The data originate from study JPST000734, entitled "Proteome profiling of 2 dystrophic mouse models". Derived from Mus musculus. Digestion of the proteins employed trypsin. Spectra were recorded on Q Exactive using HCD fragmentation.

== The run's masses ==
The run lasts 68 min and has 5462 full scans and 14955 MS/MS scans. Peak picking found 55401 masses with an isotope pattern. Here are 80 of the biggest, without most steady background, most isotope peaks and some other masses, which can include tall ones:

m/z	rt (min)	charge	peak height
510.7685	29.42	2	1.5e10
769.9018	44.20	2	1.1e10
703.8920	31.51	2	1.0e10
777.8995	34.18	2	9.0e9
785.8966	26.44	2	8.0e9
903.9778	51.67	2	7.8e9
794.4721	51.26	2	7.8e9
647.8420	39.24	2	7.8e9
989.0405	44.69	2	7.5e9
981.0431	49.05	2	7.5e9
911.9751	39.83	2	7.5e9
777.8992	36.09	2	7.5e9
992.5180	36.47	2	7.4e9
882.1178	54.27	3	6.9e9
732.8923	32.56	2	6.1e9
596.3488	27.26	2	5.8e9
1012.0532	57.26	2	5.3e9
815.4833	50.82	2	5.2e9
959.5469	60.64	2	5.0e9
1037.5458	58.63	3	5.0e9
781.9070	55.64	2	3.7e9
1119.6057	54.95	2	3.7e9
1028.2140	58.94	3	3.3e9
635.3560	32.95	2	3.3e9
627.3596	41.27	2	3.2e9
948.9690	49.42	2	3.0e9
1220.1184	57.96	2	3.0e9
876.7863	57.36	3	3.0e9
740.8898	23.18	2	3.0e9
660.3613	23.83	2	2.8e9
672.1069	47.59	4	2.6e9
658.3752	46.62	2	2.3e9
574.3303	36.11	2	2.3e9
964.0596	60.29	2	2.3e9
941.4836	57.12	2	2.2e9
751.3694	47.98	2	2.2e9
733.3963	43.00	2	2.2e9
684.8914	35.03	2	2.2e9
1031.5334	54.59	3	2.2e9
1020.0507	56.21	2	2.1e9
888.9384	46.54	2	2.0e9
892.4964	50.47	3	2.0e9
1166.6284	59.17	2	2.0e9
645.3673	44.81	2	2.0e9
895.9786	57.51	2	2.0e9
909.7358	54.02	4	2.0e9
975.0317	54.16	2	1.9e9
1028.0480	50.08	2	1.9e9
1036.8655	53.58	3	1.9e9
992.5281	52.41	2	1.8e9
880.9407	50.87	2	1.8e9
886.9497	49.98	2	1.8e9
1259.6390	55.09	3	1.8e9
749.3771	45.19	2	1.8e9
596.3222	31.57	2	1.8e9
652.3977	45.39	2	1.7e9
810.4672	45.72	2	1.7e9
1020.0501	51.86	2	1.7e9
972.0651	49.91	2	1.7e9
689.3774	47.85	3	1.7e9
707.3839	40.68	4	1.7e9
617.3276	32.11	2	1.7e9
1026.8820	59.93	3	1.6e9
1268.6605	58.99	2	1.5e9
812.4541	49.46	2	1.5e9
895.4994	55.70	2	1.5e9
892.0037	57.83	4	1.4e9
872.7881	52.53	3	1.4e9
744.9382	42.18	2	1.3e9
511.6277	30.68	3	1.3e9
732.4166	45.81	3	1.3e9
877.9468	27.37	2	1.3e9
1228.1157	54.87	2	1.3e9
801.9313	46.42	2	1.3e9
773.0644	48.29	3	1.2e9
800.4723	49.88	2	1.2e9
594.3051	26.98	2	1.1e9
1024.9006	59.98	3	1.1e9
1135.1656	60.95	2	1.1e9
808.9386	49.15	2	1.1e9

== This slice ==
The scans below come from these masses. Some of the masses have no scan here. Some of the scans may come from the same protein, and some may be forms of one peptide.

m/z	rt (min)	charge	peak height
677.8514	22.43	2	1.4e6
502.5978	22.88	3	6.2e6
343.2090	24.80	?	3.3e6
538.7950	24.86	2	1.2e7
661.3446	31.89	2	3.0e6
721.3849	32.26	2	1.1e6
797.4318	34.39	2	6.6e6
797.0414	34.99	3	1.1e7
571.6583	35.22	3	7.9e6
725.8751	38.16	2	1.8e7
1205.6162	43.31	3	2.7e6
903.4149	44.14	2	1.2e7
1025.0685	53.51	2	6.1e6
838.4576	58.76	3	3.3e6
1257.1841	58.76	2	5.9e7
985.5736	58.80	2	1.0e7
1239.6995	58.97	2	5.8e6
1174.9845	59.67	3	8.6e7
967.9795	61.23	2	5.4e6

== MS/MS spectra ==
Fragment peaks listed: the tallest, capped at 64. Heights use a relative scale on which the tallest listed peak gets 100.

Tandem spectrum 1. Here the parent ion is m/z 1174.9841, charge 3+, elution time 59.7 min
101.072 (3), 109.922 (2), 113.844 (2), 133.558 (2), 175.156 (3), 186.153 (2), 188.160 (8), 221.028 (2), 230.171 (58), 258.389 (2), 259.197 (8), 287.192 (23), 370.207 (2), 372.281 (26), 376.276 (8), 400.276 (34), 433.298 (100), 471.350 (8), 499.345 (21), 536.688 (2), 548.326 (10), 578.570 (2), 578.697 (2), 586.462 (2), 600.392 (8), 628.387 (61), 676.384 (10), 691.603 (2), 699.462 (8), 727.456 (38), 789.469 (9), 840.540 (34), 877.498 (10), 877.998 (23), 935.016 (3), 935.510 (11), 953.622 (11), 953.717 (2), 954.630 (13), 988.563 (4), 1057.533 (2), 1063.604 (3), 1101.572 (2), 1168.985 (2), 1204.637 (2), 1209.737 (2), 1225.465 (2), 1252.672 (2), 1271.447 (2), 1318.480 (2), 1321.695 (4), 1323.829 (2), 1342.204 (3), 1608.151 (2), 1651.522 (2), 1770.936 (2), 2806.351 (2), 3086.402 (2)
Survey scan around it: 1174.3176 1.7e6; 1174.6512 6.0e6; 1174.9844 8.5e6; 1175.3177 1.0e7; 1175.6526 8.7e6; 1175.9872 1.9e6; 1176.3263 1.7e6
Best hit: [+229.1629]-GLVEVIIQQLSEDDK[+229.1629]GSYTAQLQDGK[+229.1629] picked at isotope +1 - 99%
Source protein: Myomesin-3 (Myom3, A2ABU4)
Interpreted peaks: y1 (376.28); y2 (433.30); y3 (548.33); y4 (676.38); y5 (789.47); y7 (988.56); y9 (1252.67); y12^2 (877.50); y13^2 (935.02); b1 (287.19); b2 (400.28); b3 (499.35); b4 (628.39); b5 (727.46); b6 (840.54); b7 (953.62); b9 (1209.74); b15^2 (1063.60); y10-H2O (1321.70); a1 (259.20); a2 (372.28); a3 (471.35); a4 (600.39); a5 (699.46); p-NH3^3 (1168.99); internal IQQ (370.21); Imm-Q (101.07); intact tag (230.17); y12^2+i (878.00); y13^2+i (935.51); b7+i (954.63)

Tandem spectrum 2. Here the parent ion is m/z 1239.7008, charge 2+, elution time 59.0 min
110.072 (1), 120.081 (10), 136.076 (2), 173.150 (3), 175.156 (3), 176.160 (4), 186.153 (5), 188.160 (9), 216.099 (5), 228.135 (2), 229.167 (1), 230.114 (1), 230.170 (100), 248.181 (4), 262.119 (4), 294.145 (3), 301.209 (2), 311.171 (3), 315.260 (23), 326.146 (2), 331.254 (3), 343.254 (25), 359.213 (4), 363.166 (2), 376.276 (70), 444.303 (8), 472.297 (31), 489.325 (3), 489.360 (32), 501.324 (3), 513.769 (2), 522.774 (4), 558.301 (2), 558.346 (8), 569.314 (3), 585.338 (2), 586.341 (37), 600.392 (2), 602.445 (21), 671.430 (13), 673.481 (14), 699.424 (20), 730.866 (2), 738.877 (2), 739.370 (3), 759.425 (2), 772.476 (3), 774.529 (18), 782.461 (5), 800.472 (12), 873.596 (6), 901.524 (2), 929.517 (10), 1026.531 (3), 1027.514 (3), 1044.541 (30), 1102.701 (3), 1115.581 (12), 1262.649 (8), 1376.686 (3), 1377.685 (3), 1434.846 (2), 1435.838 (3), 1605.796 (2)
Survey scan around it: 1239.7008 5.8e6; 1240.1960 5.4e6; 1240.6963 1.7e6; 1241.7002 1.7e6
Best hit: [+229.1629]-IENLTEDAFNTQVTALIK[+229.1629] - 99%
Source protein: Nardilysin (Nrdc, Q8BHG1)
Interpreted peaks: y1 (376.28); y2 (489.36); y3 (602.45); y4 (673.48); y5 (774.53); y6 (873.60); y8 (1102.70); y11 (1434.85); b1 (343.25); b2 (472.30); b3 (586.34); b4 (699.42); b5 (800.47); b6 (929.52); b7 (1044.54); b8 (1115.58); b9 (1262.65); b10 (1376.69); b12 (1605.80); b3-NH3 (569.31); b5-H2O (782.46); b7-H2O (1026.53); b7-NH3 (1027.51); a1 (315.26); a2 (444.30); a3 (558.35); a4 (671.43); a5 (772.48); a6 (901.52); internal NT (216.10); internal NL (228.14); internal TQ (230.11); internal FN (262.12); internal FNT (363.17); Imm-F (120.08); intact tag (230.17); b10+i (1377.69)

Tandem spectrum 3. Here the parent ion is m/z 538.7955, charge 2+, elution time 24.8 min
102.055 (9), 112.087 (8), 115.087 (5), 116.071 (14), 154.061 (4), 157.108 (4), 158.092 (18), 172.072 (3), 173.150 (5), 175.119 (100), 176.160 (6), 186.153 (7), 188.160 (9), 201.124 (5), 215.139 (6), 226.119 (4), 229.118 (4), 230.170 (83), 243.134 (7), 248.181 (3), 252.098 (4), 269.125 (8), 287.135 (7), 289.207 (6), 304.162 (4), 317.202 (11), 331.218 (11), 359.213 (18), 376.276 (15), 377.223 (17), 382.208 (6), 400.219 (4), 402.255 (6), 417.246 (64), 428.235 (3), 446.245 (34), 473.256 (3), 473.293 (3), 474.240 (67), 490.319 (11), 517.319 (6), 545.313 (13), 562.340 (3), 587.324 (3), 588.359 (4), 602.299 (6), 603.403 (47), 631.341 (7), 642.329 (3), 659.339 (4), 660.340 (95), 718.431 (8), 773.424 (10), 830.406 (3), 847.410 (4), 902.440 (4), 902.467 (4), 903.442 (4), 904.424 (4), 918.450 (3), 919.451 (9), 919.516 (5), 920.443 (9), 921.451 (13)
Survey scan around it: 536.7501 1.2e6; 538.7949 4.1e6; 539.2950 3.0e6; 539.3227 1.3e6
Best hit: [+229.1629]-SEVDLER - 99%
Source protein: GMP reductase 1 (Gmpr, Q9DCZ1)
Interpreted peaks: y1 (175.12); y2 (304.16); y3 (417.25); y5 (631.34); b1 (317.20); b2 (446.25); b3 (545.31); b4 (660.34); b5 (773.42); b6 (902.47); y1-H2O (157.11); y1-NH3 (158.09); y2-NH3 (287.14); y3-NH3 (400.22); b2-H2O (428.24); b4-H2O (642.33); a1 (289.21); a3 (517.32); internal EV-CO (201.12); internal LE-CO (215.14); internal EV (229.12); internal LE (243.13); Imm-E (102.06); Imm-R-NH3 (112.09); intact tag (230.17)

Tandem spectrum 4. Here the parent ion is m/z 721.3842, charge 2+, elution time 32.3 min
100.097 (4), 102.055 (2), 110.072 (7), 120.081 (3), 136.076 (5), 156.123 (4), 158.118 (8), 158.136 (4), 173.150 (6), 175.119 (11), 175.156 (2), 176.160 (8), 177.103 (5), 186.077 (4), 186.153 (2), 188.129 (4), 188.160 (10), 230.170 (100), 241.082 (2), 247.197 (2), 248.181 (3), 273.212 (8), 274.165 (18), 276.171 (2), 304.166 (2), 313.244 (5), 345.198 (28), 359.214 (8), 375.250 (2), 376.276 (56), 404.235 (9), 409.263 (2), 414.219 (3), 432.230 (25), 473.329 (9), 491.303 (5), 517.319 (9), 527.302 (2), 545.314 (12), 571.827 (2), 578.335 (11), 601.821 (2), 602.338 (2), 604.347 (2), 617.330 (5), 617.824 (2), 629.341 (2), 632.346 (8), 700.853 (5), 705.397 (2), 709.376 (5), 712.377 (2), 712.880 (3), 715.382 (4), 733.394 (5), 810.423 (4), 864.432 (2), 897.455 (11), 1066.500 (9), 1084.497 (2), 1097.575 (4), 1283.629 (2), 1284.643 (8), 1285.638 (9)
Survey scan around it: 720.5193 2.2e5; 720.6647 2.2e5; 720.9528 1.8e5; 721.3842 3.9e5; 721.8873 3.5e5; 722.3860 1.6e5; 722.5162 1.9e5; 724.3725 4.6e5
Best hit: [+229.1629]-DSISTMSDK[+229.1629] - 99%
Source protein: Motile sperm domain-containing protein 2 (Mospd2, Q9CWP6)
Interpreted peaks: y1 (376.28); y2 (491.30); y3 (578.34); y4 (709.38); y5 (810.42); y6 (897.46); y8 (1097.58); b1 (345.20); b2 (432.23); b3 (545.31); b4 (632.35); b5 (733.39); b6 (864.43); b8 (1066.50); b2-H2O (414.22); b3-H2O (527.30); b5-H2O (715.38); a2 (404.24); a3 (517.32); a4 (604.35); a5 (705.40); p-H2O^2 (712.38); intact tag (230.17); p-H2O^2+i (712.88)

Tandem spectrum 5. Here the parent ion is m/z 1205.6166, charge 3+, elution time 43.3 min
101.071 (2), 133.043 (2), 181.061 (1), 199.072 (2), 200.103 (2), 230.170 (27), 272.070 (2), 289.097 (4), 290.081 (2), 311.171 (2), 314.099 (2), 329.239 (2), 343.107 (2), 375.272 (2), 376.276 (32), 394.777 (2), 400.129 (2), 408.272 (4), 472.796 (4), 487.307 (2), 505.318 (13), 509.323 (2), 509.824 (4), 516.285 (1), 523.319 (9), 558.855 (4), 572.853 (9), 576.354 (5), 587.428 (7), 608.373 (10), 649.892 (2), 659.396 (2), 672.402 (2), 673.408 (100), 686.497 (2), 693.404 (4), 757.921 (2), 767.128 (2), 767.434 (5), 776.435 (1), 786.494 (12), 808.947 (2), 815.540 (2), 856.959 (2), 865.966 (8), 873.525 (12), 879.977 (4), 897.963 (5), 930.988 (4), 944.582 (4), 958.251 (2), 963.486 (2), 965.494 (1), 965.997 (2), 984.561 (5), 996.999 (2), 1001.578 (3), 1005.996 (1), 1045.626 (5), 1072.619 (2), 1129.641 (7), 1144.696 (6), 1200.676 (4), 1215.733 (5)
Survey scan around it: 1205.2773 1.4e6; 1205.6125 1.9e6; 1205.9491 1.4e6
Best hit: [+229.1629]-K[+229.1629]VEETVATSEM[+15.9949]DESLEC[+57.0215]AGAQSLPAEK[+229.1629] picked at isotope +2 - 99%
Source protein: A-kinase anchor protein 12 (Akap12, Q9WTQ5)
Interpreted peaks: y1 (376.28); y2 (505.32); y3 (576.35); y4 (673.41); y5 (786.49); y6 (873.53); y7 (1001.58); y8 (1072.62); y9 (1129.64); y10 (1200.68); b1 (587.43); b2 (686.50); b3 (815.54); b3^2 (408.27); b4 (944.58); b4^2 (472.80); b5 (1045.63); b5^2 (523.32); b6 (1144.70); b6^2 (572.85); b7 (1215.73); b7^2 (608.37); b12^2 (897.96); b14^2 (1006.00); y2-H2O (487.31); y7-NH3 (984.56); b8-H2O^2 (649.89); b9-H2O^2 (693.40); b10-H2O^2 (757.92); b14-H2O^2 (997.00); internal AQ (200.10); internal EC[+57.0215]-H2O (272.07); internal C[+57.0215]AG (289.10); internal EC[+57.0215] (290.08); Imm-Q (101.07); Imm-C(cam) (133.04); intact tag (230.17)

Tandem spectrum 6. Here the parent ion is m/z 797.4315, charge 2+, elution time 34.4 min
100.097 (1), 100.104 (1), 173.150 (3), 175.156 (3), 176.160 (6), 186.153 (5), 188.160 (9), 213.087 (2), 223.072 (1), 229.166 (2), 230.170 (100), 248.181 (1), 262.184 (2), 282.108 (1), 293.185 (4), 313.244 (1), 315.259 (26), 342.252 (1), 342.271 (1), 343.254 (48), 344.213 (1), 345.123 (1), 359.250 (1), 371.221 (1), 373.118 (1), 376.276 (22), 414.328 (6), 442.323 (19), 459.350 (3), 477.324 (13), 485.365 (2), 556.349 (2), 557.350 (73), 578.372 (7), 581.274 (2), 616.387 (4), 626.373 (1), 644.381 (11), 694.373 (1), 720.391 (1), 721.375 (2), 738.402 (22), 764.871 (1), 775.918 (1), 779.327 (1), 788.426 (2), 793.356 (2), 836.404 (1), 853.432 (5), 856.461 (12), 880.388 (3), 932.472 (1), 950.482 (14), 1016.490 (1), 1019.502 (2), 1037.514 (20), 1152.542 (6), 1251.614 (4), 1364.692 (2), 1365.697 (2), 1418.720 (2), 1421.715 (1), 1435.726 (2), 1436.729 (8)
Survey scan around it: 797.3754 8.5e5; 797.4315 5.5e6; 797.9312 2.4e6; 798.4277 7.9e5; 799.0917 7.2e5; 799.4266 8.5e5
Best hit: [+229.1629]-LVDSPDC[+57.0215]TTK[+229.1629] - 99%
Source protein: Plasma kallikrein (Klkb1, P26262)
Interpreted peaks: y1 (376.28); y2 (477.32); y3 (578.37); y4 (738.40); y5 (853.43); y6 (950.48); y7 (1037.51); y8 (1152.54); y9 (1251.61); b1 (343.25); b2 (442.32); b3 (557.35); b4 (644.38); b6 (856.46); b7 (1016.49); y1-NH3 (359.25); y4-H2O (720.39); y4-NH3 (721.38); y5-NH3 (836.40); y6-H2O (932.47); y7-H2O (1019.50); b4-H2O (626.37); a1 (315.26); a2 (414.33); a4 (616.39); p-H2O^2 (788.43); internal PD (213.09); internal PDC[+57.0215] (373.12); intact tag (230.17)

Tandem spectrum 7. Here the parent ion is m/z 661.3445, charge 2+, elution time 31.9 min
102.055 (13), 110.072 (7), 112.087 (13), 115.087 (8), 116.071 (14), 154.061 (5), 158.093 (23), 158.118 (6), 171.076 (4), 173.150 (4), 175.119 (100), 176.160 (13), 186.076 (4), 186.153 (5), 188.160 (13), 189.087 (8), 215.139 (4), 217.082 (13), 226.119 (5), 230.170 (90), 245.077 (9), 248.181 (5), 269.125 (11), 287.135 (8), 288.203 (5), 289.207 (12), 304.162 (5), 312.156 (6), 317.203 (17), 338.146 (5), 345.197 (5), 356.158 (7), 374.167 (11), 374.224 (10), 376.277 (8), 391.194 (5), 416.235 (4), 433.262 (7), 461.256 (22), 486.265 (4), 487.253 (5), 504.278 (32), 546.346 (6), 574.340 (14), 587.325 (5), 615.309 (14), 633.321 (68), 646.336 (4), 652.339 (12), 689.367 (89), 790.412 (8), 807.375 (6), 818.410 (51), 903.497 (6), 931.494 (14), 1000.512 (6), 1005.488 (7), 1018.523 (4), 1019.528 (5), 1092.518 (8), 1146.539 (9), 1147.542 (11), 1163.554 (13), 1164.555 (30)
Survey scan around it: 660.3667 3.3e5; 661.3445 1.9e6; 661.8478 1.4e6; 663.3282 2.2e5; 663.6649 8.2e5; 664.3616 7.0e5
Best hit: [+229.1629]-SGSLDELSER - 99%
Source protein: Fibrinogen alpha chain (Fga, E9PV24)
Interpreted peaks: y1 (175.12); y2 (304.16); y3 (391.19); y4 (504.28); y5 (633.32); y9 (1005.49); b1 (317.20); b2 (374.22); b3 (461.26); b4 (574.34); b5 (689.37); b6 (818.41); b7 (931.49); b8 (1018.52); y1-NH3 (158.09); y2-NH3 (287.14); y3-NH3 (374.17); y4-H2O (486.27); y4-NH3 (487.25); y5-H2O (615.31); b8-H2O (1000.51); a1 (289.21); a3 (433.26); a4 (546.35); a6 (790.41); a7 (903.50); p-H2O^2 (652.34); internal SE-CO (189.09); internal SE (217.08); internal DE (245.08); Imm-E (102.06); Imm-R-NH3 (112.09); intact tag (230.17); b8+i (1019.53)

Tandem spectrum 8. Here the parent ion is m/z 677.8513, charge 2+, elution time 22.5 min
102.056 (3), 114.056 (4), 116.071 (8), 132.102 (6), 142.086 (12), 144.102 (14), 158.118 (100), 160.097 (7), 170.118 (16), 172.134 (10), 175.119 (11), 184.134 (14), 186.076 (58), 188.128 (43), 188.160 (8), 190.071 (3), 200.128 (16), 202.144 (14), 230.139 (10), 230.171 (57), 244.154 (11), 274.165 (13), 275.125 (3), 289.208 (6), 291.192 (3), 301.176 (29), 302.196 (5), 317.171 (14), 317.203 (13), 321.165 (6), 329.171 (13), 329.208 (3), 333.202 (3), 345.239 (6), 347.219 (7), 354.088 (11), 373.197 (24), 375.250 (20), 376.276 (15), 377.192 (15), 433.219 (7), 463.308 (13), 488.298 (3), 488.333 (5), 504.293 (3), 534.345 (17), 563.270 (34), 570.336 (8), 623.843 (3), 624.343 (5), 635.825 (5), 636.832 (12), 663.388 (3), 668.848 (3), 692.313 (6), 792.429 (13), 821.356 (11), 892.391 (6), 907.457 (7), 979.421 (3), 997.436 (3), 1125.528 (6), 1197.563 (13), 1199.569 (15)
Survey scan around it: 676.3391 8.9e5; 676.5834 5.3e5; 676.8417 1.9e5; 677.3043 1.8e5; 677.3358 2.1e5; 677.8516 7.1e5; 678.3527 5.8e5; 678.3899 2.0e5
Best hit: [+229.1629]-SMDEEASK[+229.1629] - 99%
Source protein: Peptidase inhibitor 16 (Pi16, Q9ET66)
Interpreted peaks: y1 (376.28); y2 (463.31); y3 (534.35); y4 (663.39); y5 (792.43); y6 (907.46); b1 (317.20); b3 (563.27); b4 (692.31); b5 (821.36); b6 (892.39); b7 (979.42); a1 (289.21); p-H2O^2 (668.85); Imm-E (102.06); intact tag (230.17)

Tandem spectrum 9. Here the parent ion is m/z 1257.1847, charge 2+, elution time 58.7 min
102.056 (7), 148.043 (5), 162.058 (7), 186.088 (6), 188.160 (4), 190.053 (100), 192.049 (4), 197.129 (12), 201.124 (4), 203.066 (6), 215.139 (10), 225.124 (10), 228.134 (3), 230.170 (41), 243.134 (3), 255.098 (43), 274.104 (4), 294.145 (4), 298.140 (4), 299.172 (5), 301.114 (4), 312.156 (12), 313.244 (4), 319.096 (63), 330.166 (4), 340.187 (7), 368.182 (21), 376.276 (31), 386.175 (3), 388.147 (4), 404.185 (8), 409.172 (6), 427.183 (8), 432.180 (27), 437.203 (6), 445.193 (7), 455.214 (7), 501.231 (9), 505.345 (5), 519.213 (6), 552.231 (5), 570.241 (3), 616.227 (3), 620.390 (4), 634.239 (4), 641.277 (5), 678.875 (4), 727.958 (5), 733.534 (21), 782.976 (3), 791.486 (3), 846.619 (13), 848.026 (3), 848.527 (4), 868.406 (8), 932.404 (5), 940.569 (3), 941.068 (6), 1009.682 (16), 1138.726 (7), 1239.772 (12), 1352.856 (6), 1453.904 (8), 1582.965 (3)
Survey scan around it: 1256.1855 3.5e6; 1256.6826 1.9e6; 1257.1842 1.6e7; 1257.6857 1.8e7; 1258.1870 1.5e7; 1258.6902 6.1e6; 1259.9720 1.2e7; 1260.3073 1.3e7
Best hit: [+42.0106]-M[+15.9949]ELSDANLQTLTEYLK[+229.1629]K[+229.1629] - 99%
Source protein: Exportin-2 (Cse1l, Q9ERK4)
Interpreted peaks: y1 (376.28); y2 (733.53); y3 (846.62); y4 (1009.68); y5 (1138.73); y6 (1239.77); y7 (1352.86); y8 (1453.90); y9^2 (791.49); y10^2 (848.03); y12^2 (940.57); b1 (190.05); b2 (319.10); b3 (432.18); b4 (519.21); b5 (634.24); b8 (932.40); y9-NH3^2 (782.98); b2-CH4SO (255.10); b3-CH4SO (368.18); b4-CH4SO (455.21); b5-CH4SO (570.24); b5-H2O (616.23); b6-CH4SO (641.28); b8-CH4SO (868.41); a1 (162.06); a3 (404.19); internal AN (186.09); internal TL-H2O (197.13); internal LS (201.12); internal SD (203.07); internal TL (215.14); internal EL-H2O (225.12); internal NL (228.13); internal EL (243.13); internal SDA (274.10); internal ANL (299.17); internal DAN (301.11); internal ELS-H2O (312.16); internal ELS (330.17); internal SDAN (388.15); internal ELSD (445.19); Imm-E (102.06); intact tag (230.17); y10^2+i (848.53); y12^2+i (941.07)

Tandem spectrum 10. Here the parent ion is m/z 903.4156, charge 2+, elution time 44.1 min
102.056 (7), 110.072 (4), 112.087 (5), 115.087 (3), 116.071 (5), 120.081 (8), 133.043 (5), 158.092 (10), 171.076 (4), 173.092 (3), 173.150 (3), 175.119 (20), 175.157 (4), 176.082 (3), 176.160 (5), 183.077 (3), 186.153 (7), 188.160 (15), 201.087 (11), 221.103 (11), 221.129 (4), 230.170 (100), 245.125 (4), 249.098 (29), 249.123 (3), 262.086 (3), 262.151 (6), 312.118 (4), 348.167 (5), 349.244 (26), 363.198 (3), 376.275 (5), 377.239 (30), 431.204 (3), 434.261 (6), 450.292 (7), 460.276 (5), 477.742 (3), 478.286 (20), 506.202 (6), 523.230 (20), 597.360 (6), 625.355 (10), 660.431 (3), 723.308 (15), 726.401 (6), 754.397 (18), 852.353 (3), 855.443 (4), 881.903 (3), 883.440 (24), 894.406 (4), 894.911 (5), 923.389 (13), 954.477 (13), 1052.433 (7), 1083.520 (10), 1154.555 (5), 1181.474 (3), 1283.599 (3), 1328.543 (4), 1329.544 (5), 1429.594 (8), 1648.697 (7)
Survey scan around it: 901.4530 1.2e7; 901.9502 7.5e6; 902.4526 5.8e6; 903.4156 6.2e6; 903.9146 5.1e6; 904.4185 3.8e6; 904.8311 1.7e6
Best hit: [+229.1629]-FTFEEAEAEC[+57.0215]TSR - 99%
Source protein: Versican core protein (Vcan, E9PYH0)
Interpreted peaks: y1 (175.12); y2 (262.15); y3 (363.20); y4 (523.23); y6 (723.31); y7 (852.35); y8 (923.39); y9 (1052.43); y10 (1181.47); y11 (1328.54); y12 (1429.59); b1 (377.24); b2 (478.29); b3 (625.36); b4 (754.40); b5 (883.44); b6 (954.48); b7 (1083.52); b8 (1154.56); b9 (1283.60); y1-NH3 (158.09); y2-NH3 (245.13); y4-NH3 (506.20); b2-H2O (460.28); a1 (349.24); a2 (450.29); a3 (597.36); a4 (726.40); a5 (855.44); p-H2O^2 (894.41); internal EA-CO (173.09); internal EA-H2O (183.08); internal EA (201.09); internal TF-CO (221.13); internal TF (249.12); internal C[+57.0215]T (262.09); Imm-E (102.06); Imm-R-NH3 (112.09); Imm-F (120.08); Imm-C(cam) (133.04); intact tag (230.17); p-H2O^2+i (894.91); y11+i (1329.54)

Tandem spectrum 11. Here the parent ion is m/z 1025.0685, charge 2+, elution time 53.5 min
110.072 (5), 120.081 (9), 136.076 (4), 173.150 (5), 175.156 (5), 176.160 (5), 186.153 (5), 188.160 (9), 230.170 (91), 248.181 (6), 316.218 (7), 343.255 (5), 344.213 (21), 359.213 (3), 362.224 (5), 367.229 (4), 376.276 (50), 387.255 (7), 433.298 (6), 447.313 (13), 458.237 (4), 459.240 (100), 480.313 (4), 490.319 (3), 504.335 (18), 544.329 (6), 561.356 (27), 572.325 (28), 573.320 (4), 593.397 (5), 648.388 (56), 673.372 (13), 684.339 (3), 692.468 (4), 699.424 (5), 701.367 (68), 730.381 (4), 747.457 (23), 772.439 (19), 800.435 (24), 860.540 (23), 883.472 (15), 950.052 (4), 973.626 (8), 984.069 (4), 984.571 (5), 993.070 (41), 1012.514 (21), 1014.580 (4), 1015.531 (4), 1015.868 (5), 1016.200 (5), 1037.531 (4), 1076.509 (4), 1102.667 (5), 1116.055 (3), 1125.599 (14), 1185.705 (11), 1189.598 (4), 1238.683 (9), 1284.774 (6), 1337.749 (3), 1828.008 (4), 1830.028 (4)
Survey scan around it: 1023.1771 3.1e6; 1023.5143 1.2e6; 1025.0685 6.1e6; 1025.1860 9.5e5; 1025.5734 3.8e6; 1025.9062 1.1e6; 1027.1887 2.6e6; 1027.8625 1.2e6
Best hit: [+229.1629]-NDLEVM[+15.9949]EILVSGGAK[+229.1629] - 99%
Source protein: Ankyrin repeat and SOCS box protein 2 (Asb2, Q8K0L0)
Interpreted peaks: y1 (376.28); y2 (447.31); y3 (504.34); y4 (561.36); y5 (648.39); y6 (747.46); y7 (860.54); y8 (973.63); y9 (1102.67); b1 (344.21); b2 (459.24); b3 (572.33); b4 (701.37); b5 (800.44); b7 (1076.51); b8 (1189.60); y10-CH4SO (1185.71); y11-CH4SO (1284.77); b4-NH3 (684.34); b6-CH4SO (883.47); b7-CH4SO (1012.51); b8-CH4SO (1125.60); b9-CH4SO (1238.68); b10-CH4SO (1337.75); a1 (316.22); a3 (544.33); a4 (673.37); a5 (772.44); p-CH4SO^2 (993.07); intact tag (230.17)

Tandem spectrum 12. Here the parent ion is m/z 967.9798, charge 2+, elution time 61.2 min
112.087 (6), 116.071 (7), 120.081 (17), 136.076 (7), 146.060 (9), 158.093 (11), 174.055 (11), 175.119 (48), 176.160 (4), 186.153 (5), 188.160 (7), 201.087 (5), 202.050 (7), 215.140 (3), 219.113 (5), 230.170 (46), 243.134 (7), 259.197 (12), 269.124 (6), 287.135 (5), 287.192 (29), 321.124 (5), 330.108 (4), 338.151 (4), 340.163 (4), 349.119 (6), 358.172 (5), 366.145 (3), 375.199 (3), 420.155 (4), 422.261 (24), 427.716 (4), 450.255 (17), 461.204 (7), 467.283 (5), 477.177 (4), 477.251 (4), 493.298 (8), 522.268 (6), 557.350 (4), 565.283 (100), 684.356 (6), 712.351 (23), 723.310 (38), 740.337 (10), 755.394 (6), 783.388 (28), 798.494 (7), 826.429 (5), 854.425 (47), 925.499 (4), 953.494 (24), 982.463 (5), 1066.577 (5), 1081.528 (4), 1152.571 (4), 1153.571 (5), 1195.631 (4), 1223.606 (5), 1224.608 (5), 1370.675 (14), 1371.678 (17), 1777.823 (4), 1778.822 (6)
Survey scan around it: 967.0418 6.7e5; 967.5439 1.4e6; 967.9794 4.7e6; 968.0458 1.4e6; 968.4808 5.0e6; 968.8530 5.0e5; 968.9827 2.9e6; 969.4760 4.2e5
Best hit: [+229.1629]-GYDFAAVLEW[+31.9898]FAER - 90%
Source protein: EH domain-containing protein 1 (Ehd1, Q9WVK4) (or a close relative)
Interpreted peaks: y1 (175.12); y3 (375.20); y4 (522.27); y5 (740.34); y7 (982.46); y8 (1081.53); y9 (1152.57); y10 (1223.61); y11 (1370.68); b1 (287.19); b2 (450.26); b3 (565.28); b4 (712.35); b5 (783.39); b6 (854.43); b7 (953.49); b8 (1066.58); b9 (1195.63); y1-NH3 (158.09); y2-NH3 (287.14); y3-NH3 (358.17); y5-NH3 (723.31); a1 (259.20); a2 (422.26); a4 (684.36); a5 (755.39); a6 (826.43); a7 (925.50); internal AE (201.09); internal LE-CO (215.14); internal FA (219.11); internal LE (243.13); internal W[+31.9898]F-CO (338.15); internal W[+31.9898]F (366.15); internal LEW[+31.9898] (461.20); Imm-R-NH3 (112.09); Imm-F (120.08); Imm-Y (136.08); intact tag (230.17); y9+i (1153.57); y10+i (1224.61); y11+i (1371.68)

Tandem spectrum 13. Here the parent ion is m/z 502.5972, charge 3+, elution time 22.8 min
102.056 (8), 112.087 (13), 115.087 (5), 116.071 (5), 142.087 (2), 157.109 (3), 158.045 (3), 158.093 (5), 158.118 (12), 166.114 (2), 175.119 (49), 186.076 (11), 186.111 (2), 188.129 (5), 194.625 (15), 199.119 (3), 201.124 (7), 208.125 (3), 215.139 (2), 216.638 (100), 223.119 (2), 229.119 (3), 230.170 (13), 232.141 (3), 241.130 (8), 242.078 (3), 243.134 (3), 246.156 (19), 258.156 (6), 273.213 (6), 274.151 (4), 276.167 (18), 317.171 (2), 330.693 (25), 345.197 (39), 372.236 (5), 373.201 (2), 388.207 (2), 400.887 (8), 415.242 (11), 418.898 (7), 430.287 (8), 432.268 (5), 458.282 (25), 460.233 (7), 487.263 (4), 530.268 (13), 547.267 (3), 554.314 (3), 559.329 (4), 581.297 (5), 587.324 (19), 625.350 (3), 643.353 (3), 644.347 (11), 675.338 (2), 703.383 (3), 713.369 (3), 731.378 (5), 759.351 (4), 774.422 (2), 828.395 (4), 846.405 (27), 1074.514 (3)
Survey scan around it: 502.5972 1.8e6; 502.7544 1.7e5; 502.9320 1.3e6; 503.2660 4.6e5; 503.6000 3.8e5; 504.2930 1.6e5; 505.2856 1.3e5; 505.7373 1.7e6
Best hit: [+229.1629]-DLEGSDIDTRR - 99%
Source protein: Exportin-2 (Cse1l, Q9ERK4)
Interpreted peaks: y1 (175.12); y2^2 (166.11); y3 (432.27); y3^2 (216.64); y4^2 (274.15); y5^2 (330.69); y6^2 (388.21); y8^2 (460.23); y10^2 (581.30); b1 (345.20); b2 (458.28); b3 (587.32); b4 (644.35); b5 (731.38); b6 (846.41); b8 (1074.51); y1-H2O (157.11); y1-NH3 (158.09); y3-NH3 (415.24); y3-NH3^2 (208.13); y4-NH3 (530.27); y5-NH3 (643.35); b5-H2O (713.37); b6-H2O (828.40); a2 (430.29); a3 (559.33); a5 (703.38); internal DI-CO (201.12); internal LE-CO (215.14); internal DI (229.12); internal LE (243.13); internal TR (258.16); Imm-E (102.06); Imm-R-NH3 (112.09); intact tag (230.17)

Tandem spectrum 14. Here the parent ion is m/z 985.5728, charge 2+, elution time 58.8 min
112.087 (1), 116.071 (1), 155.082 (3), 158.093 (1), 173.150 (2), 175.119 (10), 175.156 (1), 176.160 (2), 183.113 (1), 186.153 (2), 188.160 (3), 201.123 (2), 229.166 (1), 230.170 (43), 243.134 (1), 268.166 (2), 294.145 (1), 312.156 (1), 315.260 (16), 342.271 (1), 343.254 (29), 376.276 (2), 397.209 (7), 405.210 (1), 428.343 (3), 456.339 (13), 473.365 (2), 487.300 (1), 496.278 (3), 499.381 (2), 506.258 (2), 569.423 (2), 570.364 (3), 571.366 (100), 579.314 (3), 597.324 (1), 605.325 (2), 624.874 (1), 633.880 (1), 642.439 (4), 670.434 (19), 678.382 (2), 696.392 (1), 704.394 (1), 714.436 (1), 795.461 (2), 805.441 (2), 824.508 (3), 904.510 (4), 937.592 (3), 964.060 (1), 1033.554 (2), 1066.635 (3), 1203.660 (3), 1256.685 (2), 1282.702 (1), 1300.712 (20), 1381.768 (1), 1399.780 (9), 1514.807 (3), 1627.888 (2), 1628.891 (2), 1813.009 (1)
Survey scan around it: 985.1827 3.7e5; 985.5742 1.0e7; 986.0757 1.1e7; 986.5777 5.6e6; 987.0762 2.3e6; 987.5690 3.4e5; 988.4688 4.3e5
Best hit: [+229.1629]-LLDVPGLEVTVVTTER - 99%
Source protein: Phosphopantothenoylcysteine decarboxylase (Ppcdc, Q8BZB2)
Interpreted peaks: y1 (175.12); y3 (405.21); y4 (506.26); y5 (605.33); y6 (704.39); y7 (805.44); y8 (904.51); y9 (1033.55); y11 (1203.66); y12 (1300.71); y13 (1399.78); y14 (1514.81); y15 (1627.89); b1 (343.25); b2 (456.34); b3 (571.37); b4 (670.43); b6 (824.51); b7 (937.59); b8 (1066.64); y1-NH3 (158.09); y12-H2O (1282.70); y13-H2O (1381.77); a1 (315.26); a2 (428.34); a4 (642.44); internal PG (155.08); internal VT-H2O (183.11); internal VT (201.12); internal LE (243.13); internal PGL (268.17); internal DVP (312.16); internal PGLE (397.21); internal PGLEV (496.28); internal PGLEVT (597.32); Imm-R-NH3 (112.09); intact tag (230.17); y15+i (1628.89)

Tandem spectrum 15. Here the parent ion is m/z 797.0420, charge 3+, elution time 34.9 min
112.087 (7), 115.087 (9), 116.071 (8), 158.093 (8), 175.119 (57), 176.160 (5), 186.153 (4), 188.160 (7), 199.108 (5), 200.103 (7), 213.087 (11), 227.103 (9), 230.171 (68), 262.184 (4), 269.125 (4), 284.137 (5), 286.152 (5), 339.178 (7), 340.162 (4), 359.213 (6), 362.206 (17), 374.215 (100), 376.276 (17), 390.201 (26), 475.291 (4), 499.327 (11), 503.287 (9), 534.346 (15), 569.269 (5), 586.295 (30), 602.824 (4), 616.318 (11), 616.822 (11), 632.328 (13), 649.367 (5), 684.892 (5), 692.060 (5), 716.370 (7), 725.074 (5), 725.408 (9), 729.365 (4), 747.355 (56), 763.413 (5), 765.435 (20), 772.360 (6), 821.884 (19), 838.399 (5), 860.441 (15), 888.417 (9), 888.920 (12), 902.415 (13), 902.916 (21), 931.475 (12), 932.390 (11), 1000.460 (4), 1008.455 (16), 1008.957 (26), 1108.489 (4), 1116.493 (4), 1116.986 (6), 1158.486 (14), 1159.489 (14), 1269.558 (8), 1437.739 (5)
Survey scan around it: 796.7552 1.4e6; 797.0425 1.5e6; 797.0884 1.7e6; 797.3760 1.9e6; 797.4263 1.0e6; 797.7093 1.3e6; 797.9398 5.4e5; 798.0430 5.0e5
Best hit: [+229.1629]-C[+57.0215]LEDLASGRPEC[+57.0215]GEPDAQR - 99%
Source protein: Nuclear pore complex protein Nup85 (Nup85, Q8R480)
Interpreted peaks: y1 (175.12); y3 (374.22); y5 (586.30); y7 (772.36); y8 (932.39); y10 (1158.49); y15^2 (821.88); y18^2 (1000.46); b1 (390.20); b2 (503.29); b3 (632.33); b4 (747.36); b5 (860.44); b6 (931.48); b9^2 (616.32); b11^2 (729.37); b14^2 (902.42); b16^2 (1008.46); y1-NH3 (158.09); y2-NH3 (286.15); y5-NH3 (569.27); a1 (362.21); a2 (475.29); internal PE-CO (199.11); internal AQ (200.10); internal PD (213.09); internal PE (227.10); Imm-R-NH3 (112.09); intact tag (230.17); b9^2+i (616.82); b14^2+i (902.92); b16^2+i (1008.96); y10+i (1159.49)

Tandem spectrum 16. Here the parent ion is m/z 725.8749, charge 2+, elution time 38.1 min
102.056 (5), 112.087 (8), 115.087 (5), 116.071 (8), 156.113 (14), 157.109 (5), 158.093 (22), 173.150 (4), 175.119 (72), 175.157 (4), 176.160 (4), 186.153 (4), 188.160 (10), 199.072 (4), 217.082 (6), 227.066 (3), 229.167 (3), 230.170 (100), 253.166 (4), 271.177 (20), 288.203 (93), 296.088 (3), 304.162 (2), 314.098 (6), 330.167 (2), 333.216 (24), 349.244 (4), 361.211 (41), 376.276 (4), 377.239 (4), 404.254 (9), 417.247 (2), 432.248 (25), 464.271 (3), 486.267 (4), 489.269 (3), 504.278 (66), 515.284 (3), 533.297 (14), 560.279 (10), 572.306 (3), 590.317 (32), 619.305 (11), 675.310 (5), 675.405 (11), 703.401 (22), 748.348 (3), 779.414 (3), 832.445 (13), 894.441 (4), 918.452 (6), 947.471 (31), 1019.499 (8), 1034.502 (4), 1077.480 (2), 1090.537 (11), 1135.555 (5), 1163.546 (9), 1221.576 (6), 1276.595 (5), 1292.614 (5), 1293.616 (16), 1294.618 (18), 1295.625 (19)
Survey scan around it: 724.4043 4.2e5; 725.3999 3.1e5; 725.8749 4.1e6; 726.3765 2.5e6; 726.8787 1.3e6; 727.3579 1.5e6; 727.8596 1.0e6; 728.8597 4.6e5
Best hit: [+229.1629]-MATGIEDSELR - 99%
Source protein: Cullin-4A (Cul4a, Q3TCH7)
Interpreted peaks: y1 (175.12); y2 (288.20); y3 (417.25); y4 (504.28); y5 (619.31); y6 (748.35); y8 (918.45); y9 (1019.50); y10 (1090.54); b1 (361.21); b2 (432.25); b3 (533.30); b4 (590.32); b5 (703.40); b6 (832.45); b7 (947.47); b8 (1034.50); b9 (1163.55); y1-H2O (157.11); y1-NH3 (158.09); y2-NH3 (271.18); y4-H2O (486.27); b3-H2O (515.28); b4-H2O (572.31); a1 (333.22); a2 (404.25); a5 (675.41); a9 (1135.56); internal SE-H2O (199.07); internal SE (217.08); internal SEL (330.17); Imm-E (102.06); Imm-R-NH3 (112.09); intact tag (230.17)

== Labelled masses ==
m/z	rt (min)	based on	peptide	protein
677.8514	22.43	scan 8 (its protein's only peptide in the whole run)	[+229.1629]-SMDEEASK[+229.1629]	Pi16 (rests on one peptide)
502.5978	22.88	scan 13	[+229.1629]-DLEGSDIDTRR	Cse1l
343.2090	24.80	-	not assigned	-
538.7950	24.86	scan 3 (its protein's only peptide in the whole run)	[+229.1629]-SEVDLER	Gmpr (rests on one peptide)
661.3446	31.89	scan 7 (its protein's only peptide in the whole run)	[+229.1629]-SGSLDELSER	Fga (rests on one peptide)
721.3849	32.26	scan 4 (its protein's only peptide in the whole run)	[+229.1629]-DSISTMSDK[+229.1629]	Mospd2 (rests on one peptide)
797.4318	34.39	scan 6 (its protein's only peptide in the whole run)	[+229.1629]-LVDSPDC[+57.0215]TTK[+229.1629]	Klkb1 (rests on one peptide)
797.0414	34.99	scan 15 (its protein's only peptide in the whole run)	[+229.1629]-C[+57.0215]LEDLASGRPEC[+57.0215]GEPDAQR	Nup85 (rests on one peptide)
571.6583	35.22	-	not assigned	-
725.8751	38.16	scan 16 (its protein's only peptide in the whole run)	[+229.1629]-MATGIEDSELR	Cul4a (rests on one peptide)
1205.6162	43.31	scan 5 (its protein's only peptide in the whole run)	[+229.1629]-K[+229.1629]VEETVATSEM[+15.9949]DESLEC[+57.0215]AGAQSLPAEK[+229.1629] picked at isotope +2	Akap12 (rests on one peptide)
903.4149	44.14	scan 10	[+229.1629]-FTFEEAEAEC[+57.0215]TSR	Vcan
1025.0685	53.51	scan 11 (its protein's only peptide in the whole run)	[+229.1629]-NDLEVM[+15.9949]EILVSGGAK[+229.1629]	Asb2 (rests on one peptide)
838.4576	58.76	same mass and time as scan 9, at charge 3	[+42.0106]-M[+15.9949]ELSDANLQTLTEYLK[+229.1629]K[+229.1629]	Cse1l
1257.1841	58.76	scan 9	[+42.0106]-M[+15.9949]ELSDANLQTLTEYLK[+229.1629]K[+229.1629]	Cse1l
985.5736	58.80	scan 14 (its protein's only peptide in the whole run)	[+229.1629]-LLDVPGLEVTVVTTER	Ppcdc (rests on one peptide)
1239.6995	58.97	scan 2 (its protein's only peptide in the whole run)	[+229.1629]-IENLTEDAFNTQVTALIK[+229.1629]	Nrdc (rests on one peptide)
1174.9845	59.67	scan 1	[+229.1629]-GLVEVIIQQLSEDDK[+229.1629]GSYTAQLQDGK[+229.1629] picked at isotope +1	Myom3
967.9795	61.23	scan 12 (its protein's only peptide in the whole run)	[+229.1629]-GYDFAAVLEW[+31.9898]FAER	Ehd1 (or a close relative) (rests on one peptide)

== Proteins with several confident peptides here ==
- Scans 9 and 13: 2 peptides of Exportin-2 (Cse1l, Q9ERK4). These scans cover residues 1-17 and 373-383 of its 971 residues.